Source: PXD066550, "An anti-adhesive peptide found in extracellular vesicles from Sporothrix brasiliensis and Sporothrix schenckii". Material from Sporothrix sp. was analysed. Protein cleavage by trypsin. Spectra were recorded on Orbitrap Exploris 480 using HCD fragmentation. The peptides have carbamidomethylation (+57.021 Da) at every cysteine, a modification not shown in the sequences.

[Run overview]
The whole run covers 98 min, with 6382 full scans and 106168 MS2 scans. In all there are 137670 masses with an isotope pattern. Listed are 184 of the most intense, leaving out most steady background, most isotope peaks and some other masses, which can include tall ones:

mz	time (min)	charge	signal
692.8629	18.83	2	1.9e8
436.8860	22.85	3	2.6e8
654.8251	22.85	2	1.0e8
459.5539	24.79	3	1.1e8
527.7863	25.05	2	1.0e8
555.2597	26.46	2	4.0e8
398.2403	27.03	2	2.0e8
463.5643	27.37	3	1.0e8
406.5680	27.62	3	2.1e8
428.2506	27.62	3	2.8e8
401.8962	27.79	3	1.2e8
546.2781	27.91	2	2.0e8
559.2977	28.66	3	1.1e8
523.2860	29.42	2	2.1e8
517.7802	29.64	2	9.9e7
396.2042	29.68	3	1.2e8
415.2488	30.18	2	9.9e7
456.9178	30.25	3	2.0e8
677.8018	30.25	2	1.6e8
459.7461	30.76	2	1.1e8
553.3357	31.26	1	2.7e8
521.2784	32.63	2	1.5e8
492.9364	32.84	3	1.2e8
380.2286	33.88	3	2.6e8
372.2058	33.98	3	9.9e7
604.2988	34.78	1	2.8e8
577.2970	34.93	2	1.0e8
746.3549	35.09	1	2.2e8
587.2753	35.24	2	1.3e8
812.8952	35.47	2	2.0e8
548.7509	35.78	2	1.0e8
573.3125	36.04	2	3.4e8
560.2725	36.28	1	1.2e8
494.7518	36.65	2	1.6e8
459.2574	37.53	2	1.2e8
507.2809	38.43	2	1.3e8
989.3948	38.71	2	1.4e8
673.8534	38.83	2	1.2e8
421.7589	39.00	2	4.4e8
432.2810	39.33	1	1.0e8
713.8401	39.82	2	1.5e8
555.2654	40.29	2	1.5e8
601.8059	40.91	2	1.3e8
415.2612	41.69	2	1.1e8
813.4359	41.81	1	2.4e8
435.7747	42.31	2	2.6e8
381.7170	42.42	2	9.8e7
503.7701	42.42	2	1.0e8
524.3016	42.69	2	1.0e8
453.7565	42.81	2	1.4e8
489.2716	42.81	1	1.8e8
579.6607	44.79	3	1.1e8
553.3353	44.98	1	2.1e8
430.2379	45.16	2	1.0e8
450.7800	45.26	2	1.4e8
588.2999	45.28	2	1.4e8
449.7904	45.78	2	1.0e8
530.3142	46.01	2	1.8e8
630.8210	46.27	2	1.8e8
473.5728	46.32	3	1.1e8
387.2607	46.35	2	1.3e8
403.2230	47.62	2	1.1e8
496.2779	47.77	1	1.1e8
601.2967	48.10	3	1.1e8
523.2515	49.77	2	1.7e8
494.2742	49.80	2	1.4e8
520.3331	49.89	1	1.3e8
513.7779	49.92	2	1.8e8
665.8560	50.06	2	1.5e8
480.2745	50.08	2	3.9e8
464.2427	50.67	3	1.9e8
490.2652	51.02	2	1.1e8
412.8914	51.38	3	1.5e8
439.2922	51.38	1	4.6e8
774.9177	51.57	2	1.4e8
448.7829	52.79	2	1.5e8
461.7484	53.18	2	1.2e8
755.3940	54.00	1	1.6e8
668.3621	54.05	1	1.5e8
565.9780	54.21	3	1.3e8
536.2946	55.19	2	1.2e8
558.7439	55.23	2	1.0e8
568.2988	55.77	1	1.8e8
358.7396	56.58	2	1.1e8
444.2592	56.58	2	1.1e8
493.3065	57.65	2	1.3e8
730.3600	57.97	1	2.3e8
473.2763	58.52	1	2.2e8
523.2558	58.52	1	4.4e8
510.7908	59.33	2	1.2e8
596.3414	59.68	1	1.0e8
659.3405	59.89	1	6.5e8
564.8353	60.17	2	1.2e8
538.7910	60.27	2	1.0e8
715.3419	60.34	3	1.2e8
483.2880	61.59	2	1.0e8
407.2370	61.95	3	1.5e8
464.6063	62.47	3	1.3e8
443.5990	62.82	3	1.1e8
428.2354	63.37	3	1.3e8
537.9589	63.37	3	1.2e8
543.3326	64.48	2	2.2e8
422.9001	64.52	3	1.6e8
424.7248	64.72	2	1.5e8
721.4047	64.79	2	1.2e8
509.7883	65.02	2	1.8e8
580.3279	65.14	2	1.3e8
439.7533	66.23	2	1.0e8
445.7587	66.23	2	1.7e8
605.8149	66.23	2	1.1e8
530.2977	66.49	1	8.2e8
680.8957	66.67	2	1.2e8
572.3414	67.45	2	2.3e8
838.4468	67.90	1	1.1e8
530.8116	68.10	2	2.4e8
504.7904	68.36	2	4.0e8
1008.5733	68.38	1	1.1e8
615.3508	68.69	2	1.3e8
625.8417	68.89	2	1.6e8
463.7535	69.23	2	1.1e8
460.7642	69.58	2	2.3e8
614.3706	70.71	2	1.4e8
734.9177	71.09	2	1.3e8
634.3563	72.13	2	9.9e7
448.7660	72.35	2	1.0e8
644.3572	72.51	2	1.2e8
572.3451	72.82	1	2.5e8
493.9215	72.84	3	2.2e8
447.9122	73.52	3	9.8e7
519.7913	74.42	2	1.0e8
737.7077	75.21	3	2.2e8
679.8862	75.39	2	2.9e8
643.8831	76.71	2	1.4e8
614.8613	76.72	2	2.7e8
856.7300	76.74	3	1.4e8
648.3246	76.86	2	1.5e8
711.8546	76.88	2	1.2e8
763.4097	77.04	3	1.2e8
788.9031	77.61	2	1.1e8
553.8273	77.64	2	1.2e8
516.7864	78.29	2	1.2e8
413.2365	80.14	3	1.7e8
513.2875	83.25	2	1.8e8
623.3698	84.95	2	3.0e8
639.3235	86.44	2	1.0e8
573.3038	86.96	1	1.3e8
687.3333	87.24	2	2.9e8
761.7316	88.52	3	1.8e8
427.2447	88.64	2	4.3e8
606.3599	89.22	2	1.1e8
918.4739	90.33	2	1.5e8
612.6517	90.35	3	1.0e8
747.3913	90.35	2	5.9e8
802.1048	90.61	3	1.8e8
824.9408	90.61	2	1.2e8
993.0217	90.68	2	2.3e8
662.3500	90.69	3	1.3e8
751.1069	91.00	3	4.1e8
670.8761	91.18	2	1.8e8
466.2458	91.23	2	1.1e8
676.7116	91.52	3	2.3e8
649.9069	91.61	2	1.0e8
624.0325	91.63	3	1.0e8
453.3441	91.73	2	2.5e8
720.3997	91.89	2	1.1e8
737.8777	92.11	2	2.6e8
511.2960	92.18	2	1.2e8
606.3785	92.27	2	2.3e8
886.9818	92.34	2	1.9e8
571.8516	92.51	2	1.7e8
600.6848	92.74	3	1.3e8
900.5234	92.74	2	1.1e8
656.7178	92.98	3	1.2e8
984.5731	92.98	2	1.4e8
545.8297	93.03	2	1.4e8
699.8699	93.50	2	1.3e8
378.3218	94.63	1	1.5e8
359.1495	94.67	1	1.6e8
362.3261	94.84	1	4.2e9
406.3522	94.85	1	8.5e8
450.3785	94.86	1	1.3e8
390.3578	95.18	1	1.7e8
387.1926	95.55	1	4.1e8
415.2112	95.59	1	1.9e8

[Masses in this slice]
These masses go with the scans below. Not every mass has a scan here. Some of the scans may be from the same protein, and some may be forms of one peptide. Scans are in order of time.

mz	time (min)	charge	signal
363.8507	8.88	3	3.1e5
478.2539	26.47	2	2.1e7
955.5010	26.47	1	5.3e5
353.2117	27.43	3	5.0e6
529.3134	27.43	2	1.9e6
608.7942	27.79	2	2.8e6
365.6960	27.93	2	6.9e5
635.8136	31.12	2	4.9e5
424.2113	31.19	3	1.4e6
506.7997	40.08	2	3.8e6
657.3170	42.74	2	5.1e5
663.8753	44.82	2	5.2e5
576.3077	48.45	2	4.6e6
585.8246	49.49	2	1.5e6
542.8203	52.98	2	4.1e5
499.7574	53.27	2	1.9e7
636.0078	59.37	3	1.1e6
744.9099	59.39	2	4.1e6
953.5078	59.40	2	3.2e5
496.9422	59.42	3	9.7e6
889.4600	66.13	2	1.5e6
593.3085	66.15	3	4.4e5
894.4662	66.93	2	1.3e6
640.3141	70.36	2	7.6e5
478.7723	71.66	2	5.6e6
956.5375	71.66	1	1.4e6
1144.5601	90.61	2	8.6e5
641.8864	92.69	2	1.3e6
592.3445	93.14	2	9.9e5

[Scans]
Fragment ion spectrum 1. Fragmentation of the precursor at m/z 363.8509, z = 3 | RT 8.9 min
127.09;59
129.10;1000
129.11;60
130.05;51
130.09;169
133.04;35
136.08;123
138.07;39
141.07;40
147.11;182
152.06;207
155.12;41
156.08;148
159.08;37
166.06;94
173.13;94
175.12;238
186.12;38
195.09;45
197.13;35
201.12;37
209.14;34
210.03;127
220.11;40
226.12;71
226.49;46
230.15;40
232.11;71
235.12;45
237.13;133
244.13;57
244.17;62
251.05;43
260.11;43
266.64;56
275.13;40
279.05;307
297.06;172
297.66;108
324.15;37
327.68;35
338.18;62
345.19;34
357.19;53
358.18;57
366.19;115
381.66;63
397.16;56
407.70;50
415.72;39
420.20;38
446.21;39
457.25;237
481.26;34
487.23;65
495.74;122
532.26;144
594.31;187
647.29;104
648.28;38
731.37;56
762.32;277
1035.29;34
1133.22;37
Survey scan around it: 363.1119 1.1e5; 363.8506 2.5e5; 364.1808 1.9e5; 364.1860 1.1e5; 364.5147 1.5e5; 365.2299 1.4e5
Candidate sequences:
  VCVHHGPQR | 0.99
Interpreted peaks: 129.11 [Imm-R]; 133.04 [Imm-C(cam)]; 175.12 [y1]; 232.11 [a2]; 260.11 [b2]; 297.66 [y5 2+]; 366.19 [y6 2+]; 397.16 [internal-CVH]; 415.72 [y7 2+]; 420.20 [internal-HGPQ]; 457.25 [y4]; 487.23 [y8-NH3 2+]; 495.74 [y8 2+]; 594.31 [y5]; 731.37 [y6]

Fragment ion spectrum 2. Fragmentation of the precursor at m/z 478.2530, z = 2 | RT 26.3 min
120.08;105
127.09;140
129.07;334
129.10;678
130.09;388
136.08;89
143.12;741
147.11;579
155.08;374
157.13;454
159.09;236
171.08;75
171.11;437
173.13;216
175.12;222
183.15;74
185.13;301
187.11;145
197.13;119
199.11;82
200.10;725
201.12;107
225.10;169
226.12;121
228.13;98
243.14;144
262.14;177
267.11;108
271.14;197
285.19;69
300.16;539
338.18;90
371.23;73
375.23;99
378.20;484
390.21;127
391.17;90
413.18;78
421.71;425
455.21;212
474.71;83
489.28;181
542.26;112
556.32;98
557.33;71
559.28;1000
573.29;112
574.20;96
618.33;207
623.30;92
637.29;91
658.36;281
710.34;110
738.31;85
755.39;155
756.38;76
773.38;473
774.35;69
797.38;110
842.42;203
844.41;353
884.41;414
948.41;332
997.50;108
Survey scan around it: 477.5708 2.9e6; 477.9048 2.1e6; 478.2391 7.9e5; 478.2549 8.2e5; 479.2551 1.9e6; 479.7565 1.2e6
Candidate sequences:
  LSHEVGWK | 0.99
Interpreted peaks: 129.10 [y1-H2O]; 130.09 [y1-NH3]; 147.11 [y1]; 159.09 [Imm-W]; 173.13 [a2]; 201.12 [b2]; 338.18 [b3]; 378.20 [y6 2+]; 390.21 [y3]; 421.71 [y7 2+]; 489.28 [y4]; 618.33 [y5]; 755.39 [y6]; 842.42 [y7]

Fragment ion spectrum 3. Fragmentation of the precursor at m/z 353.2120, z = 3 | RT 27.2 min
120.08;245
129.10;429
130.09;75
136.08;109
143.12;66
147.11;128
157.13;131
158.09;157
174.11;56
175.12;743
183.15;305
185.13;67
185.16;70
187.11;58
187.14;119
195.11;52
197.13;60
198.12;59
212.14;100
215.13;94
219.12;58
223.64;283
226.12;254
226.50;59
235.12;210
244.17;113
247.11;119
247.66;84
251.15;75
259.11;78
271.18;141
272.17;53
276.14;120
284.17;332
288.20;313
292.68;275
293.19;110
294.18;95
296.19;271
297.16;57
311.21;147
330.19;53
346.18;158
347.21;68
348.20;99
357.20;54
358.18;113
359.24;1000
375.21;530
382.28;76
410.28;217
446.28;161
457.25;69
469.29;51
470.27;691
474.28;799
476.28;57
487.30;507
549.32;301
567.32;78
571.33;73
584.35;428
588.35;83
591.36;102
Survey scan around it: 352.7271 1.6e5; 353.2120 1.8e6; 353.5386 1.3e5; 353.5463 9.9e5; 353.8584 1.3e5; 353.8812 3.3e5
Candidate sequences:
  KM[Oxidation]VVPQALR | 0.99
Interpreted peaks: 157.13 [internal-AL-CO]; 158.09 [y1-NH3]; 175.12 [y1]; 185.13 [internal-AL]; 197.13 [internal-VP]; 198.12 [internal-PQ-CO]; 212.14 [b2-CH4SO]; 219.12 [internal-M[Oxidation]V-CO]; 226.12 [internal-PQ]; 247.11 [internal-M[Oxidation]V]; 259.11 [b2-NH3]; 271.18 [y2-NH3]; 276.14 [b2]; 284.17 [y5-NH3 2+]; 288.20 [y2]; 292.68 [y5 2+]; 297.16 [internal-PQA]; 311.21 [b3-CH4SO]; 346.18 [internal-M[Oxidation]VV]; 357.20 [b3-H2O]; 358.18 [b3-NH3]; 359.24 [y3]; 375.21 [b3]; 410.28 [b4-CH4SO]; 446.28 [a4]; 457.25 [b4-NH3]; 469.29 [y4-H2O]; 470.27 [y4-NH3]; 474.28 [b4]; 487.30 [y4]; 567.32 [y5-NH3]; 571.33 [b5]; 584.35 [y5]

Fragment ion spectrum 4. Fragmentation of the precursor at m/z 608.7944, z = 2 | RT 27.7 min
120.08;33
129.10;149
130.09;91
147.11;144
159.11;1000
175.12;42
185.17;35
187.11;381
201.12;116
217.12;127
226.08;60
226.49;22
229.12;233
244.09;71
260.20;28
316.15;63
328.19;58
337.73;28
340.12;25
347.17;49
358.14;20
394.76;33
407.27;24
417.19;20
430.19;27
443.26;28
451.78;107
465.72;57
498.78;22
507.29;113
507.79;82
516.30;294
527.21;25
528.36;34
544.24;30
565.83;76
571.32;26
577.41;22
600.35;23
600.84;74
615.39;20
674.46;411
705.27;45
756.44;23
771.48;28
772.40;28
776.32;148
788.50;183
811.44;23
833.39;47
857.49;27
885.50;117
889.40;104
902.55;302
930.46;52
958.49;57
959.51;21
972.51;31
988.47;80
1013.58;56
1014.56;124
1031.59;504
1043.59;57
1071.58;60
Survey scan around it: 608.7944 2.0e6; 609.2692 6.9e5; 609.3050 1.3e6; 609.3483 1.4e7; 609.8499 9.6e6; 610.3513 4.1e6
Candidate sequences:
  VEVIANEDGDR | 0.90
Interpreted peaks: 175.12 [y1]; 201.12 [a2]; 229.12 [b2]; 328.19 [b3]; 347.17 [y3]; 705.27 [y6]; 776.32 [y7]; 889.40 [y8]; 988.47 [y9]

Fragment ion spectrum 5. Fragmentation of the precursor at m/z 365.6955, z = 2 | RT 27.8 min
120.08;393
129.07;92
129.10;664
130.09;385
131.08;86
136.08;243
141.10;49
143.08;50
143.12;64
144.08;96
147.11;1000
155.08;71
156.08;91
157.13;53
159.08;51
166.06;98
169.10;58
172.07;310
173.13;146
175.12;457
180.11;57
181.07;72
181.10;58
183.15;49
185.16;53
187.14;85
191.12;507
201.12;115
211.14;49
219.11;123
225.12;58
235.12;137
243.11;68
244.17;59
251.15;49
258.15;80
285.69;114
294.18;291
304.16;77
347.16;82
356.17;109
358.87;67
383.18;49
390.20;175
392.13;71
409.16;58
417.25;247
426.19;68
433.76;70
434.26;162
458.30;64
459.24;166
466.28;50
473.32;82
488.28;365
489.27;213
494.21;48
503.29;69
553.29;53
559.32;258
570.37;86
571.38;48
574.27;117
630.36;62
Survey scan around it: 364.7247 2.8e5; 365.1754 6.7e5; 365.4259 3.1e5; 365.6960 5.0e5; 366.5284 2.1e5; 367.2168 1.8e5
Candidate sequences:
  [Carbamyl]-GAAALER | 0.85
  none of these | 0.15
Interpreted peaks: 144.08 [a2]; 172.07 [b2]; 175.12 [y1]; 243.11 [b3]; 304.16 [y2]; 417.25 [y3]; 488.28 [y4]; 559.32 [y5]; 630.36 [y6]

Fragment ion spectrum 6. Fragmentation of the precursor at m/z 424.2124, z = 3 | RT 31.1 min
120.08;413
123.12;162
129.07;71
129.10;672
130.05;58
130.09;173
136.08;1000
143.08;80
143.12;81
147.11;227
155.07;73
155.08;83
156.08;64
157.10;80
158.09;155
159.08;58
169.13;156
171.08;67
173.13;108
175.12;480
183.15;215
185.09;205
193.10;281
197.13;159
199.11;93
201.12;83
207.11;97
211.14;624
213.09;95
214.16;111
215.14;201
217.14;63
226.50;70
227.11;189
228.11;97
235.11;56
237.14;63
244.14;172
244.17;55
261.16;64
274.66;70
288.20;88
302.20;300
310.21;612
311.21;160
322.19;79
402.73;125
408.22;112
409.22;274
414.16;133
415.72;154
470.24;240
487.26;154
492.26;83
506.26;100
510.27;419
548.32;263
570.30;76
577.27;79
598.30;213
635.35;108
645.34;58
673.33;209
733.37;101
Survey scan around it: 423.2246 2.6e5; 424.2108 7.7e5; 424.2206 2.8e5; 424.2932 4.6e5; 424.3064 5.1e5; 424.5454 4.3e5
Candidate sequences:
  SRPEQYTSFR | 0.98
Interpreted peaks: 120.08 [Imm-F]; 136.08 [Imm-Y]; 158.09 [y1-NH3]; 175.12 [y1]; 227.11 [b4-NH3 2+]; 244.14 [b2]; 322.19 [y2]; 409.22 [y3]; 470.24 [b4]; 492.26 [y4-H2O]; 510.27 [y4]; 570.30 [a5]; 598.30 [b5]; 673.33 [y5]

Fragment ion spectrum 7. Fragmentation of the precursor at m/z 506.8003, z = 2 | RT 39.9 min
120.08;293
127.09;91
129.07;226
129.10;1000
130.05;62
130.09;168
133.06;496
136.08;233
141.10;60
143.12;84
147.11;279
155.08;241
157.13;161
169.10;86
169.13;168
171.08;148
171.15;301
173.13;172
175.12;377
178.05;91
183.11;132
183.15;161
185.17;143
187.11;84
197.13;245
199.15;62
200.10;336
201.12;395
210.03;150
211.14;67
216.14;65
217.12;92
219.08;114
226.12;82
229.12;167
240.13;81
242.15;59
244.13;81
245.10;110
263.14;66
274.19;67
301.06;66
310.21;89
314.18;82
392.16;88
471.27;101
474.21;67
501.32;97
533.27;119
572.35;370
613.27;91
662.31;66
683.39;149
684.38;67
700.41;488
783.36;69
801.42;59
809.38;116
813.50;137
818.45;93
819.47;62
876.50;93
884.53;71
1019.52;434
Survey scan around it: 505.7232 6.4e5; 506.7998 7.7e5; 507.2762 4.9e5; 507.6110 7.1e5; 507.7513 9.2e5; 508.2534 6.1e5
Candidate sequences:
  GAALQANLVR | 0.99
Interpreted peaks: 129.07 [b2]; 175.12 [y1]; 200.10 [b3]; 274.19 [y2]; 501.32 [y4]; 572.35 [y5]; 683.39 [y6-NH3]; 700.41 [y6]; 813.50 [y7]; 884.53 [y8]

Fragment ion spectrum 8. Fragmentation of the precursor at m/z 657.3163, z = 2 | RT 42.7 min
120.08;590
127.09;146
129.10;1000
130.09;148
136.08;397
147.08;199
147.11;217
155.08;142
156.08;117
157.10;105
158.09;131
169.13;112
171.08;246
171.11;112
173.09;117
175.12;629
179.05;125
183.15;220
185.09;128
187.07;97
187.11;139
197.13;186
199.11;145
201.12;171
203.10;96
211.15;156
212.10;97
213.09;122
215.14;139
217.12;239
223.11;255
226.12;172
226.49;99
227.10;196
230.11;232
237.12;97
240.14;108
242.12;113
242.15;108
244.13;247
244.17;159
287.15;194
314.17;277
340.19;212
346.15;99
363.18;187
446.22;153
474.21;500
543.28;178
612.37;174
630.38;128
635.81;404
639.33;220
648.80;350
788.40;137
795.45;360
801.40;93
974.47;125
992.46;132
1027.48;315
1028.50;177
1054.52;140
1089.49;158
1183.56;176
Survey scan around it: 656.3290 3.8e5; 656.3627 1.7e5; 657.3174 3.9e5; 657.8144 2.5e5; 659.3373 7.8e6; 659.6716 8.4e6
Candidate sequences:
  [Carbamyl]-SRPEQYTSFR | 0.40
  none of these | 0.60
Interpreted peaks: 120.08 [Imm-F]; 136.08 [Imm-Y]; 158.09 [y1-NH3]; 175.12 [y1]; 287.15 [b2]; 648.80 [precursor-NH3 2+]; 801.40 [y6]; 992.46 [b8]; 1027.48 [y8]; 1183.56 [y9]

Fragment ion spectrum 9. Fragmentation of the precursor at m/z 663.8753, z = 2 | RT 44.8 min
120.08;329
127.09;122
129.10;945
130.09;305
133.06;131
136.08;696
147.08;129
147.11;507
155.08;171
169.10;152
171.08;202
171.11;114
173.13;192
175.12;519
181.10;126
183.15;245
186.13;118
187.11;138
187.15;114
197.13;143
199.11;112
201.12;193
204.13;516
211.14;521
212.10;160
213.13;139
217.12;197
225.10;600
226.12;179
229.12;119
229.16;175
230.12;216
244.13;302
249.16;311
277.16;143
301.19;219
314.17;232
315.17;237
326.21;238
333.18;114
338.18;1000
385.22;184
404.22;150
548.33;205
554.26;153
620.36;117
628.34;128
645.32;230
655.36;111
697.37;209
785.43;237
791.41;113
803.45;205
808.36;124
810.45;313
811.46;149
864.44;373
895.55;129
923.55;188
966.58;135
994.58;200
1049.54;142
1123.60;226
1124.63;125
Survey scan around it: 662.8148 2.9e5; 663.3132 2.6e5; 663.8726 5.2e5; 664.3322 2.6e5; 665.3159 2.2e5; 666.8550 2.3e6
Candidate sequences:
  RLDGTPGLLAEGK | 0.95
Interpreted peaks: 129.10 [y1-H2O]; 130.09 [y1-NH3]; 147.11 [y1]; 186.13 [y2-H2O]; 187.11 [y2-NH3]; 204.13 [y2]; 314.17 [internal-LAE]; 315.17 [y3-H2O]; 333.18 [y3]; 385.22 [b3]; 404.22 [y4]; 655.36 [precursor-NH3 2+]; 697.37 [b7]; 810.45 [b8]; 895.55 [a9]; 923.55 [b9]; 966.58 [a10]; 994.58 [b10]; 1123.60 [b11]

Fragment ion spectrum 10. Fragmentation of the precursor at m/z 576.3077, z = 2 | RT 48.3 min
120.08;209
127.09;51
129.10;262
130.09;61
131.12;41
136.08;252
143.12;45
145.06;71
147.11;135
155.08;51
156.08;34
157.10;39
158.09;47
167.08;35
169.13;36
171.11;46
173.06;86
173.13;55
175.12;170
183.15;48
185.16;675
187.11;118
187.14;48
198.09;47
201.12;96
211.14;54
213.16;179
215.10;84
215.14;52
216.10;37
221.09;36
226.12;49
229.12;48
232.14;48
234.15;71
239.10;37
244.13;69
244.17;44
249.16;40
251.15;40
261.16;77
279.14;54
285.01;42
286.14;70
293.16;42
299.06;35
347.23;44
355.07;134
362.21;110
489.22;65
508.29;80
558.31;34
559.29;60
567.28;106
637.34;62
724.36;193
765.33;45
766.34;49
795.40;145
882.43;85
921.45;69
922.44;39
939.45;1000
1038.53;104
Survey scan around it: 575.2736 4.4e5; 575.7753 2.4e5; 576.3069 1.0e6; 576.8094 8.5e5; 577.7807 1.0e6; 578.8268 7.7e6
Candidate sequences: not identified

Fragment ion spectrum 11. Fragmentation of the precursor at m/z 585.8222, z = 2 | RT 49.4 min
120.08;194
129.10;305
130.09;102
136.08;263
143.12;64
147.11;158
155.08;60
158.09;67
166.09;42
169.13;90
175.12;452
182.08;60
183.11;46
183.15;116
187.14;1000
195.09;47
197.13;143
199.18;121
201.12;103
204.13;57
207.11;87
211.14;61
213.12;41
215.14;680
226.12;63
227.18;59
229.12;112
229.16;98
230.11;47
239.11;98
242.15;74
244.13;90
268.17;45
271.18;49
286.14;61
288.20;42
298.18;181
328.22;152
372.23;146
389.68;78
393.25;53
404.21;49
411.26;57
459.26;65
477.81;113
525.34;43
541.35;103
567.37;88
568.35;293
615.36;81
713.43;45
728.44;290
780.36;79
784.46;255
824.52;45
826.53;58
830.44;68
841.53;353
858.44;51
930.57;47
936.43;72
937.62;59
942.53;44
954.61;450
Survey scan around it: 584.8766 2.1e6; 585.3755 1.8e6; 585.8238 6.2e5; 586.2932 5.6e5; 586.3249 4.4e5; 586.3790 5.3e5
Against scan 9, the neutral mass is about 156.11 Da lighter. Shared peaks include that scan's y1, y2 and y4. Shifted by that mass: that scan's b3 to 229.12 (b2 here).
Candidate sequences:
  LDGTPGLLAEGK | 0.90
Interpreted peaks: 129.10 [y1-H2O]; 130.09 [y1-NH3]; 147.11 [y1]; 201.12 [a2]; 204.13 [y2]; 229.12 [b2]; 286.14 [b3]; 404.21 [y4]; 784.46 [y8]; 942.53 [y10]

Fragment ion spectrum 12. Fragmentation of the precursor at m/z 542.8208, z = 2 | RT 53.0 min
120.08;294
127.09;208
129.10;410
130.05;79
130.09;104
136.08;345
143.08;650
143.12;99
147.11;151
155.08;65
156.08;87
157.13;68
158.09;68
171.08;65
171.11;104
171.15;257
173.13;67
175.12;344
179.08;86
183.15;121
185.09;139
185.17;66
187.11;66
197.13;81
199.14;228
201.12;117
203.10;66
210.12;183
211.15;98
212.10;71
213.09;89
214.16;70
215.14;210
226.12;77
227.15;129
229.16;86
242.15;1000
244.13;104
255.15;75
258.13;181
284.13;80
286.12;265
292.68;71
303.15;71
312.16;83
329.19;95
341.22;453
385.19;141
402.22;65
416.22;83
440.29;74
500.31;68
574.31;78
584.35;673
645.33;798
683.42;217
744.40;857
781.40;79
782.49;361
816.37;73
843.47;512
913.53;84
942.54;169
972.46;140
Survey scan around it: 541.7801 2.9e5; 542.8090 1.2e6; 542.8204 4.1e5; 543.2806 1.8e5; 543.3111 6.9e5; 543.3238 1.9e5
Candidate sequences:
  [Carbamyl]-KMVVPQALR | 0.25
  K[Carbamyl]MVVPQALR | 0.15
  none of these | 0.60
Interpreted peaks under the best match: 158.09 [y1-NH3]; 175.12 [y1]; 286.12 [b2-NH3]; 292.68 [y5 2+]; 303.15 [b2]; 385.19 [b3-NH3]; 402.22 [b3]; 584.35 [y5]; 683.42 [y6]; 782.49 [y7]; 913.53 [y8]

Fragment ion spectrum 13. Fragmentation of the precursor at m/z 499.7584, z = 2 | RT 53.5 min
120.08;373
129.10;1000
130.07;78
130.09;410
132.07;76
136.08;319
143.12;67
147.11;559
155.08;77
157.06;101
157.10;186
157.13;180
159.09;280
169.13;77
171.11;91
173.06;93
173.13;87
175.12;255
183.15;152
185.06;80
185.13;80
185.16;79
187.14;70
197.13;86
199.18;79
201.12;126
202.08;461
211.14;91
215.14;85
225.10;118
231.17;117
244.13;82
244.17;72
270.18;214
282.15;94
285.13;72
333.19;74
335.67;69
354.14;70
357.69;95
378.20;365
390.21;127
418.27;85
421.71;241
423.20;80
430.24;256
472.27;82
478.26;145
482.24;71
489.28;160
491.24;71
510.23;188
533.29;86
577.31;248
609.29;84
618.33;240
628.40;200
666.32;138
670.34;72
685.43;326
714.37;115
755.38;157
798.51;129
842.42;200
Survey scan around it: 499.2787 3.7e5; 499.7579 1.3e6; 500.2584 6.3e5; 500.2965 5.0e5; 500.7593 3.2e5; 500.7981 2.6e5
Relative to scan 2, this peptide measures about 43.01 Da heavier. Recurring here: scan 2's y1, y3, y4, y5, y6, y6 2+, y7 and y7 2+. Moved by the same mass: that scan's b2 to 244.13.
Candidate sequences:
  [Carbamyl]-LSHEVGWK | 0.85
  none of these | 0.15
Interpreted peaks: 129.10 [a1]; 130.09 [y1-NH3]; 147.11 [y1]; 157.10 [b1]; 159.09 [Imm-W]; 225.10 [internal-SH]; 244.13 [b2]; 333.19 [y2]; 378.20 [y6 2+]; 390.21 [y3]; 421.71 [y7 2+]; 423.20 [internal-HEVG]; 489.28 [y4]; 491.24 [precursor-NH3 2+]; 510.23 [b4]; 609.29 [b5]; 618.33 [y5]; 666.32 [b6]; 755.38 [y6]; 842.42 [y7]

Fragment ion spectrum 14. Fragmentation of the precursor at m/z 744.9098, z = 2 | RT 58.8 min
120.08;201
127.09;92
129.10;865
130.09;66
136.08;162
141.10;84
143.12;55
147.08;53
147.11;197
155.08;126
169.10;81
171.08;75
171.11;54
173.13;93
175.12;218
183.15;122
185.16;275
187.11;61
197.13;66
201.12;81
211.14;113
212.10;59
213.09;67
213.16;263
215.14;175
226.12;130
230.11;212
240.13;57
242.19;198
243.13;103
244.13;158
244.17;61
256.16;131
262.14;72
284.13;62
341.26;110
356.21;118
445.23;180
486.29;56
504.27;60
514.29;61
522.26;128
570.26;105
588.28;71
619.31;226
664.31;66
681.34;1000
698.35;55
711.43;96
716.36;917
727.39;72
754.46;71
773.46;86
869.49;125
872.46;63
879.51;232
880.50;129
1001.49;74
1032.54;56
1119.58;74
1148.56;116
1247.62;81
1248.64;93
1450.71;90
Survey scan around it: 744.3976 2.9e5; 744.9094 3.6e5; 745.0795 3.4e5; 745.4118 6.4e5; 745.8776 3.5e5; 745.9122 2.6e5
Candidate sequences:
  LKVFEGVPPPYDK | 0.99
Interpreted peaks: 120.08 [Imm-F]; 129.10 [y1-H2O]; 130.09 [y1-NH3]; 136.08 [Imm-Y]; 147.11 [y1]; 242.19 [b2]; 244.13 [y2-H2O]; 262.14 [y2]; 341.26 [b3]; 522.26 [y4]; 570.26 [internal-PPPYD]; 619.31 [y5]; 698.35 [y6-H2O]; 716.36 [y6]; 773.46 [b7]; 872.46 [y8]; 1001.49 [y9]; 1148.56 [y10]

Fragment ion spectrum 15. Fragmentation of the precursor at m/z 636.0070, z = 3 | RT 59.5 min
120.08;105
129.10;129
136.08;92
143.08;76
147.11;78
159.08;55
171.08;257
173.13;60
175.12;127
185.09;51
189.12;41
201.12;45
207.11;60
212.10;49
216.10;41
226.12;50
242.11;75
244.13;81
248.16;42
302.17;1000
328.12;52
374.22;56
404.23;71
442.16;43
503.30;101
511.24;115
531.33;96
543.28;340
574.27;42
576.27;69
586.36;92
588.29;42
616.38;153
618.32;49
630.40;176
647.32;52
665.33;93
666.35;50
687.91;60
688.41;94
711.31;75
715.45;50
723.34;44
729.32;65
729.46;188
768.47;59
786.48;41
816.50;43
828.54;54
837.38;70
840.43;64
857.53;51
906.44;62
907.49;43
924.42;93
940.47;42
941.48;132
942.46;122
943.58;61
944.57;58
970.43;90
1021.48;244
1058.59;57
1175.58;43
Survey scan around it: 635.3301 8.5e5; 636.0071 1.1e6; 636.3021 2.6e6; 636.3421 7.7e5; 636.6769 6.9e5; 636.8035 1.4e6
Candidate sequences:
  KVTSAVISVPSNFSDAQR | 0.99
Interpreted peaks: 120.08 [Imm-F]; 175.12 [y1]; 374.22 [y3]; 511.24 [y9 2+]; 576.27 [y5]; 586.36 [b6]; 723.34 [y6]; 768.47 [b8-H2O]; 786.48 [b8]; 837.38 [y7]; 924.42 [y8]; 1021.48 [y9]
Probably mixed in: LPRPQNAEDATVLVASAR, 3+, precursor 636.68. Ions: 404.23 [y4]; 503.30 [y5]; 616.38 [y6]; 715.45 [y7]; 816.50 [y8]

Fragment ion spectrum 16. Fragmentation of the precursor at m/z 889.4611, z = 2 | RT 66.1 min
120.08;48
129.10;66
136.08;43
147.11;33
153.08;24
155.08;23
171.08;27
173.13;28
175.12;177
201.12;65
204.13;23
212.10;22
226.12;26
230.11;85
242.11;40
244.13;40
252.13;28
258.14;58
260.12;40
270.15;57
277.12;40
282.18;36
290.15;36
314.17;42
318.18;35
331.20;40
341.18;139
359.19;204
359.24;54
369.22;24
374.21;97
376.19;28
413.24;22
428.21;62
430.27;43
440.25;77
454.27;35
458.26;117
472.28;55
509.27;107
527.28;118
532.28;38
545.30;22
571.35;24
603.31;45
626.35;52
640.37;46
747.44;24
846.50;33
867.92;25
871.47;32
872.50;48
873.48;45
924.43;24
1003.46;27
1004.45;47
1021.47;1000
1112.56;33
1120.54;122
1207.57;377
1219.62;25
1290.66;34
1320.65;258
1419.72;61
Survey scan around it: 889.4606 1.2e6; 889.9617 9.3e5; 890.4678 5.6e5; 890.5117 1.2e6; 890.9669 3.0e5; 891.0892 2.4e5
Against scan 15, the neutral mass is about 128.09 Da lighter. The peaks in common include that scan's y1, y3, y8 and y9. Moved by the same mass: that scan's b6 to 458.26 (b5 here).
Candidate sequences:
  VTSAVISVPSNFSDAQR | 0.99
Interpreted peaks: 120.08 [Imm-F]; 173.13 [a2]; 175.12 [y1]; 201.12 [b2]; 242.11 [internal-TSA-H2O]; 258.14 [internal-SAV]; 260.12 [internal-TSA]; 270.15 [b3-H2O]; 331.20 [a4]; 341.18 [b4-H2O]; 359.19 [b4]; 374.21 [y3]; 430.27 [a5]; 440.25 [b5-H2O]; 458.26 [b5]; 571.35 [b6]; 640.37 [b7-H2O]; 924.43 [y8]; 1003.46 [y9-H2O]; 1004.45 [y9-NH3]; 1021.47 [y9]; 1120.54 [y10]; 1207.57 [y11]; 1320.65 [y12]; 1419.72 [y13]

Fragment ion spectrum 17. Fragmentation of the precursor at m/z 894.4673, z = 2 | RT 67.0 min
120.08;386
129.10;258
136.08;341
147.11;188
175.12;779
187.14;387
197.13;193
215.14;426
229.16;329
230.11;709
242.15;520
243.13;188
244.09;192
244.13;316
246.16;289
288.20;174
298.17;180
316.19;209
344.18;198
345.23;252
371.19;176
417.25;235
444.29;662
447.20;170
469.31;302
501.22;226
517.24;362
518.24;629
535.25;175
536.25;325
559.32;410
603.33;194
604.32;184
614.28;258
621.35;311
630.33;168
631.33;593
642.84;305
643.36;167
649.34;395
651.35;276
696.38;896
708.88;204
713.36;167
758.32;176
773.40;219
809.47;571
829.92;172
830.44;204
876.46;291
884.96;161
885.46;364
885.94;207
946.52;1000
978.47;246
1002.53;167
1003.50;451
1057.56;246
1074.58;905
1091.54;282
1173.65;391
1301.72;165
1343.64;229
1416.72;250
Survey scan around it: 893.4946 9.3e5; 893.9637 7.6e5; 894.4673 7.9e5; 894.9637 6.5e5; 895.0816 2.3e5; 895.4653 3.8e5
Candidate sequences:
  LSHEVGWKYQDVVAR as its M+1 isotope | 0.50
  none of these | 0.50
Interpreted peaks: 136.08 [Imm-Y]; 175.12 [y1]; 246.16 [y2]; 345.23 [y3]; 444.29 [y4]; 559.32 [y5]; 884.96 [precursor-H2O 2+]; 885.46 [precursor-NH3 2+]; 1343.64 [b11]

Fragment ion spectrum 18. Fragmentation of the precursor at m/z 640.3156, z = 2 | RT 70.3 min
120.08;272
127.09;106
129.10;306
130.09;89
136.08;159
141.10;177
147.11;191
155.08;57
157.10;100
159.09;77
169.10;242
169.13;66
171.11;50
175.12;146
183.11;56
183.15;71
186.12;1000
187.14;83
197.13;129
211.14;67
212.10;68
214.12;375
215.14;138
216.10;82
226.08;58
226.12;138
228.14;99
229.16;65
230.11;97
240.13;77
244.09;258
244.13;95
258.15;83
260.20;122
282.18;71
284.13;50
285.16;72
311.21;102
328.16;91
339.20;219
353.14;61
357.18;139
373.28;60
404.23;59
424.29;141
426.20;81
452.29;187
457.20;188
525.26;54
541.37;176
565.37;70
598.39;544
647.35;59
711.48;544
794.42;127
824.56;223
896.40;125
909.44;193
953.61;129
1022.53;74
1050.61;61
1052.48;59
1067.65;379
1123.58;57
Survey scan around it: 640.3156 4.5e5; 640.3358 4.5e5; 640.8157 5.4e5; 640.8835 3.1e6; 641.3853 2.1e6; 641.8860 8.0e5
Candidate sequences:
  INGVMETMWAK | 0.90
Interpreted peaks: 129.10 [y1-H2O]; 130.09 [y1-NH3]; 147.11 [y1]; 159.09 [Imm-W]; 228.14 [b2]; 285.16 [b3]; 404.23 [y3]; 896.40 [y7]; 1052.48 [y9]

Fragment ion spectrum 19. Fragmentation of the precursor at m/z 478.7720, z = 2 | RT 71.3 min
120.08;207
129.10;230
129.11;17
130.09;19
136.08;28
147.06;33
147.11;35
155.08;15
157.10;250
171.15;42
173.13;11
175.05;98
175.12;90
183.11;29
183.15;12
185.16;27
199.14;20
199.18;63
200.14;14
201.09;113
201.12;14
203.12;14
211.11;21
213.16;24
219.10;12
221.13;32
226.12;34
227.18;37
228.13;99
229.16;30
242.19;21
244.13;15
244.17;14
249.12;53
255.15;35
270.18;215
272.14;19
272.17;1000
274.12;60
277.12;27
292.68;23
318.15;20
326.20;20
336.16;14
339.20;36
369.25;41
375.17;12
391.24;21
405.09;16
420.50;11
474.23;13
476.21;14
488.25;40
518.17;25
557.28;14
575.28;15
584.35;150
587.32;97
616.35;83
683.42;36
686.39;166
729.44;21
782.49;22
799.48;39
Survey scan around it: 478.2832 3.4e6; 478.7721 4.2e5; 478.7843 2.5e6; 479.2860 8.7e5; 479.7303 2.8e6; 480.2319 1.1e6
Candidate sequences:
  [Carbamyl]-MVVPQALR | 0.40
  none of these | 0.60
Interpreted peaks: 129.11 [Imm-R]; 147.06 [a1]; 175.05 [b1]; 175.12 [y1]; 274.12 [b2]; 292.68 [y5 2+]; 584.35 [y5]; 683.42 [y6]; 782.49 [y7]

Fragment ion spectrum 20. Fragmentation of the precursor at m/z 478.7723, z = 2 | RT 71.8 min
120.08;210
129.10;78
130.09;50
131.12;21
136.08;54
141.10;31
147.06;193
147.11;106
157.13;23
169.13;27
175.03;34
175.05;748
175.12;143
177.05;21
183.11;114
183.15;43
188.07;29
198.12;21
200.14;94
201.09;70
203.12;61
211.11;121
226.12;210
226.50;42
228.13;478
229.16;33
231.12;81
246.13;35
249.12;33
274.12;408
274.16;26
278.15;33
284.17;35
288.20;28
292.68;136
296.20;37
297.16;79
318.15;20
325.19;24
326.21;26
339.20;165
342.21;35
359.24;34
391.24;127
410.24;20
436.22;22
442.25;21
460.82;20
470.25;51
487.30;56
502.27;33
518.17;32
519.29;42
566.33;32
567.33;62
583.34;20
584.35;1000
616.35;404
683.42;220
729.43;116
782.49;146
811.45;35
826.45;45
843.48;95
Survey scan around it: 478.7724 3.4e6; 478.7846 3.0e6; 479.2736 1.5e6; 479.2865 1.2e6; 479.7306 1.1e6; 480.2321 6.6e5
Compared with scan 3, the neutral mass is about 101.08 Da lighter. Shared peaks include that scan's y1, y2, y3, y4, y5 and y5 2+. Moved by the same mass: scan 3's b2 to 175.05 (b1 here), b3 to 274.12 (b2 here), b5 to 470.25 (b4 here).
Candidate sequences:
  [Carbamyl]-MVVPQALR | 0.90
Interpreted peaks: 147.06 [a1]; 175.05 [b1]; 175.12 [y1]; 198.12 [internal-PQ-CO]; 226.12 [internal-PQ]; 246.13 [a2]; 274.12 [b2]; 284.17 [y5-NH3 2+]; 288.20 [y2]; 292.68 [y5 2+]; 296.20 [internal-VVP]; 297.16 [internal-PQA]; 325.19 [internal-VPQ]; 342.21 [y6 2+]; 359.24 [y3]; 410.24 [internal-PQAL]; 470.25 [b4]; 487.30 [y4]; 567.33 [y5-NH3]; 584.35 [y5]; 683.42 [y6]; 782.49 [y7]

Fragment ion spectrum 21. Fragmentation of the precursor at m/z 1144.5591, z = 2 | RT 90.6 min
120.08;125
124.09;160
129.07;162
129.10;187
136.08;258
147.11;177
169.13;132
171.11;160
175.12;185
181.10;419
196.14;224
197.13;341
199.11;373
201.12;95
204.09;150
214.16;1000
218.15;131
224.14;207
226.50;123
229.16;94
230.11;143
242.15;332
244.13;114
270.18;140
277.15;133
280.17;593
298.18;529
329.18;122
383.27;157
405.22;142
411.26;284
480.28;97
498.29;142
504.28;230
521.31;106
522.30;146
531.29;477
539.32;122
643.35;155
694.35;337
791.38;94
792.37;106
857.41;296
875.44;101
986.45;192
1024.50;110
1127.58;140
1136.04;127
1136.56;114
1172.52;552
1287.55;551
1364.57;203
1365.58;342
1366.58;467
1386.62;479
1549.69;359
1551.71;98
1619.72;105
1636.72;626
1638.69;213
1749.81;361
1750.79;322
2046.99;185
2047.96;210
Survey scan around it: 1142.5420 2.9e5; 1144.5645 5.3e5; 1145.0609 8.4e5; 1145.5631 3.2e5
Candidate sequences:
  QIPTVLSYVDGEEYYGQQAK | 0.99
Interpreted peaks: 129.10 [y1-H2O]; 136.08 [Imm-Y]; 147.11 [y1]; 171.11 [internal-PT-CO]; 181.10 [internal-PT-H2O]; 199.11 [internal-PT]; 201.12 [y2-NH3]; 214.16 [a2]; 218.15 [y2]; 224.14 [b2-H2O]; 242.15 [b2]; 280.17 [internal-PTV-H2O]; 298.18 [internal-PTV]; 329.18 [y3-NH3]; 411.26 [internal-IPTV]; 498.29 [internal-PTVLS]; 521.31 [b5-H2O]; 522.30 [b5-NH3]; 531.29 [y5]; 539.32 [b5]; 694.35 [y6]; 857.41 [y7]; 986.45 [y8]; 1136.04 [precursor-NH3 2+]; 1172.52 [y10]; 1287.55 [y11]; 1386.62 [y12]; 1549.69 [y13]; 1636.72 [y14]; 1749.81 [y15]; 2046.99 [y18]

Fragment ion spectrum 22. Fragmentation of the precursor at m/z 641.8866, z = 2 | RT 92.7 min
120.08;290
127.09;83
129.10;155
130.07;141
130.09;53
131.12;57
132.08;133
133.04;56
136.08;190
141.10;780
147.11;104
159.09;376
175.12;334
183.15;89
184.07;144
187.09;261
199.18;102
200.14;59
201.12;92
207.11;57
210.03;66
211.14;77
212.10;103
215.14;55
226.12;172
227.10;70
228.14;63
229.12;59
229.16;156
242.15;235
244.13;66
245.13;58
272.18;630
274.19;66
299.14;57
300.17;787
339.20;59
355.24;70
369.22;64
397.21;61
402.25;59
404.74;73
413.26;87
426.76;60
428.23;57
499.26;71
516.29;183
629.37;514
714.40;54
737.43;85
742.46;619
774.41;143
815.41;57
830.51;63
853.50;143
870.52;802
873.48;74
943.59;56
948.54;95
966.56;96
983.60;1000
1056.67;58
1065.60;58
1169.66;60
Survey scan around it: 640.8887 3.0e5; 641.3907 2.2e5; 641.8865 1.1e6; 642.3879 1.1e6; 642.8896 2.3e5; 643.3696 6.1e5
Candidate sequences:
  LWLQILNQVR | 0.99
Interpreted peaks: 159.09 [Imm-W]; 175.12 [y1]; 200.14 [internal-LN-CO]; 228.14 [internal-LN]; 242.15 [internal-LQ]; 272.18 [a2]; 274.19 [y2]; 300.17 [b2]; 355.24 [internal-LQI]; 402.25 [y3]; 413.26 [b3]; 428.23 [internal-WLQ]; 499.26 [y4-NH3]; 516.29 [y4]; 629.37 [y5]; 742.46 [y6]; 853.50 [y7-NH3]; 870.52 [y7]; 983.60 [y8]

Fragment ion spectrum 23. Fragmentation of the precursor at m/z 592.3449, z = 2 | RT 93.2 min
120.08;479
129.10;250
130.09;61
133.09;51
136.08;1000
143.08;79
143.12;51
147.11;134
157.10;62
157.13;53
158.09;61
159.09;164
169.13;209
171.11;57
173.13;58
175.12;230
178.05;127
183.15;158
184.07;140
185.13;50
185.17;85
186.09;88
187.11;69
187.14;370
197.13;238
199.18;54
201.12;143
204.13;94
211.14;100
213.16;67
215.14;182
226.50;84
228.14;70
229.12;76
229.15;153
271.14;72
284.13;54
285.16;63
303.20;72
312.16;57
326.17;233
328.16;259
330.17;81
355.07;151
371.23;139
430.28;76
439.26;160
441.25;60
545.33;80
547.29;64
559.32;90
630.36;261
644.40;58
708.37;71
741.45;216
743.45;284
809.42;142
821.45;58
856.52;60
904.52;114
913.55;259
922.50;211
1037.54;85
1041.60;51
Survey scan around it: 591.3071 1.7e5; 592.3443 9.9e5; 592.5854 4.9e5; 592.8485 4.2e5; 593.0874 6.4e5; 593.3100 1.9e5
Candidate sequences:
  [Carbamyl]-VQGLLAEAALR | 0.90
Interpreted peaks: 143.08 [b1]; 158.09 [y1-NH3]; 175.12 [y1]; 271.14 [b2]; 328.16 [b3]; 430.28 [y4]; 441.25 [b4]; 559.32 [y5]; 630.36 [y6]; 743.45 [y7]; 856.52 [y8]; 913.55 [y9]; 1041.60 [y10]

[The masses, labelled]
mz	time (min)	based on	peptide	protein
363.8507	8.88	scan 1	VCVHHGPQR	Uncharacterized protein (A0ABP0BLU0)
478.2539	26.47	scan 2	LSHEVGWK	RPL16A
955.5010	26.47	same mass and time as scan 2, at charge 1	LSHEVGWK	RPL16A
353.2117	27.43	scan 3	KM[Oxidation]VVPQALR	RPL16A
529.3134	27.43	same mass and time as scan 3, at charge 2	KM[Oxidation]VVPQALR	RPL16A
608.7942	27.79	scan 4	VEVIANEDGDR	SSZ1
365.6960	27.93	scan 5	[Carbamyl]-GAAALER	RPL16A
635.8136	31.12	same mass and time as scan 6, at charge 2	SRPEQYTSFR	Indoleamine 2,3-dioxygenase (A0ABP0ASS8)
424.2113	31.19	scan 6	SRPEQYTSFR	Indoleamine 2,3-dioxygenase (A0ABP0ASS8)
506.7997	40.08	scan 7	GAALQANLVR	SSZ1
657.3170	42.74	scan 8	[Carbamyl]-SRPEQYTSFR (only a guess)	Indoleamine 2,3-dioxygenase (A0ABP0ASS8), if the peptide is right
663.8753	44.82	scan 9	RLDGTPGLLAEGK	Indoleamine 2,3-dioxygenase (A0ABP0ASS8)
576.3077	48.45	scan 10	not assigned	-
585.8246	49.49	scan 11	LDGTPGLLAEGK	Indoleamine 2,3-dioxygenase (A0ABP0ASS8)
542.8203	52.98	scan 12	[Carbamyl]-KMVVPQALR (only a guess)	RPL16A, if the peptide is right
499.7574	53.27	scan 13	[Carbamyl]-LSHEVGWK	RPL16A
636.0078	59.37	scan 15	KVTSAVISVPSNFSDAQR	SSZ1
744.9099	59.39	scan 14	LKVFEGVPPPYDK	RPL16A
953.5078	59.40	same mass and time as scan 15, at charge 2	KVTSAVISVPSNFSDAQR	SSZ1
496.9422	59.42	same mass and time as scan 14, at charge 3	LKVFEGVPPPYDK	RPL16A
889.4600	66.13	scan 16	VTSAVISVPSNFSDAQR	SSZ1
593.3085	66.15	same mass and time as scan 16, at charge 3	VTSAVISVPSNFSDAQR	SSZ1
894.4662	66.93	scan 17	LSHEVGWKYQDVVAR as its M+1 isotope (uncertain)	RPL16A, if the peptide is right
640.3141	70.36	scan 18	INGVMETMWAK	Indoleamine 2,3-dioxygenase (A0ABP0ASS8)
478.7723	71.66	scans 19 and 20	[Carbamyl]-MVVPQALR	RPL16A
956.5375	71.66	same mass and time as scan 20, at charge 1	[Carbamyl]-MVVPQALR	RPL16A
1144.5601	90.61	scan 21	QIPTVLSYVDGEEYYGQQAK	SSZ1
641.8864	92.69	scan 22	LWLQILNQVR	Indoleamine 2,3-dioxygenase (A0ABP0ASS8)
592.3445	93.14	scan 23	[Carbamyl]-VQGLLAEAALR	SSZ1

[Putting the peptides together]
- Scans 2, 3, 5, 13, 14 and 20: 5 peptides of 60S ribosomal protein L16A (RPL16A, A0ABP0CKZ6, Sporothrix eucalyptigena). These scans cover residues 97-116, 119-127 and 143-150 of its 202 residues. Scans 12, 17 and 19 may belong here too.
- Scans 4, 7, 15, 16, 21 and 23: 6 peptides of Hsp70 protein that interacts with Zuo1p (SSZ1, A0ABP0B7W1, Sporothrix eucalyptigena). These scans cover residues 42-72, 166-183, 419-428 and 548-558 of its 595 residues.
- Scans 6, 9, 11, 18 and 22: 5 peptides of Indoleamine 2,3-dioxygenase (SEUCBS140593_000799, A0ABP0ASS8, Sporothrix eucalyptigena). These scans cover residues 72-84, 263-283 and 401-410 of its 510 residues. Scan 8 may belong here too.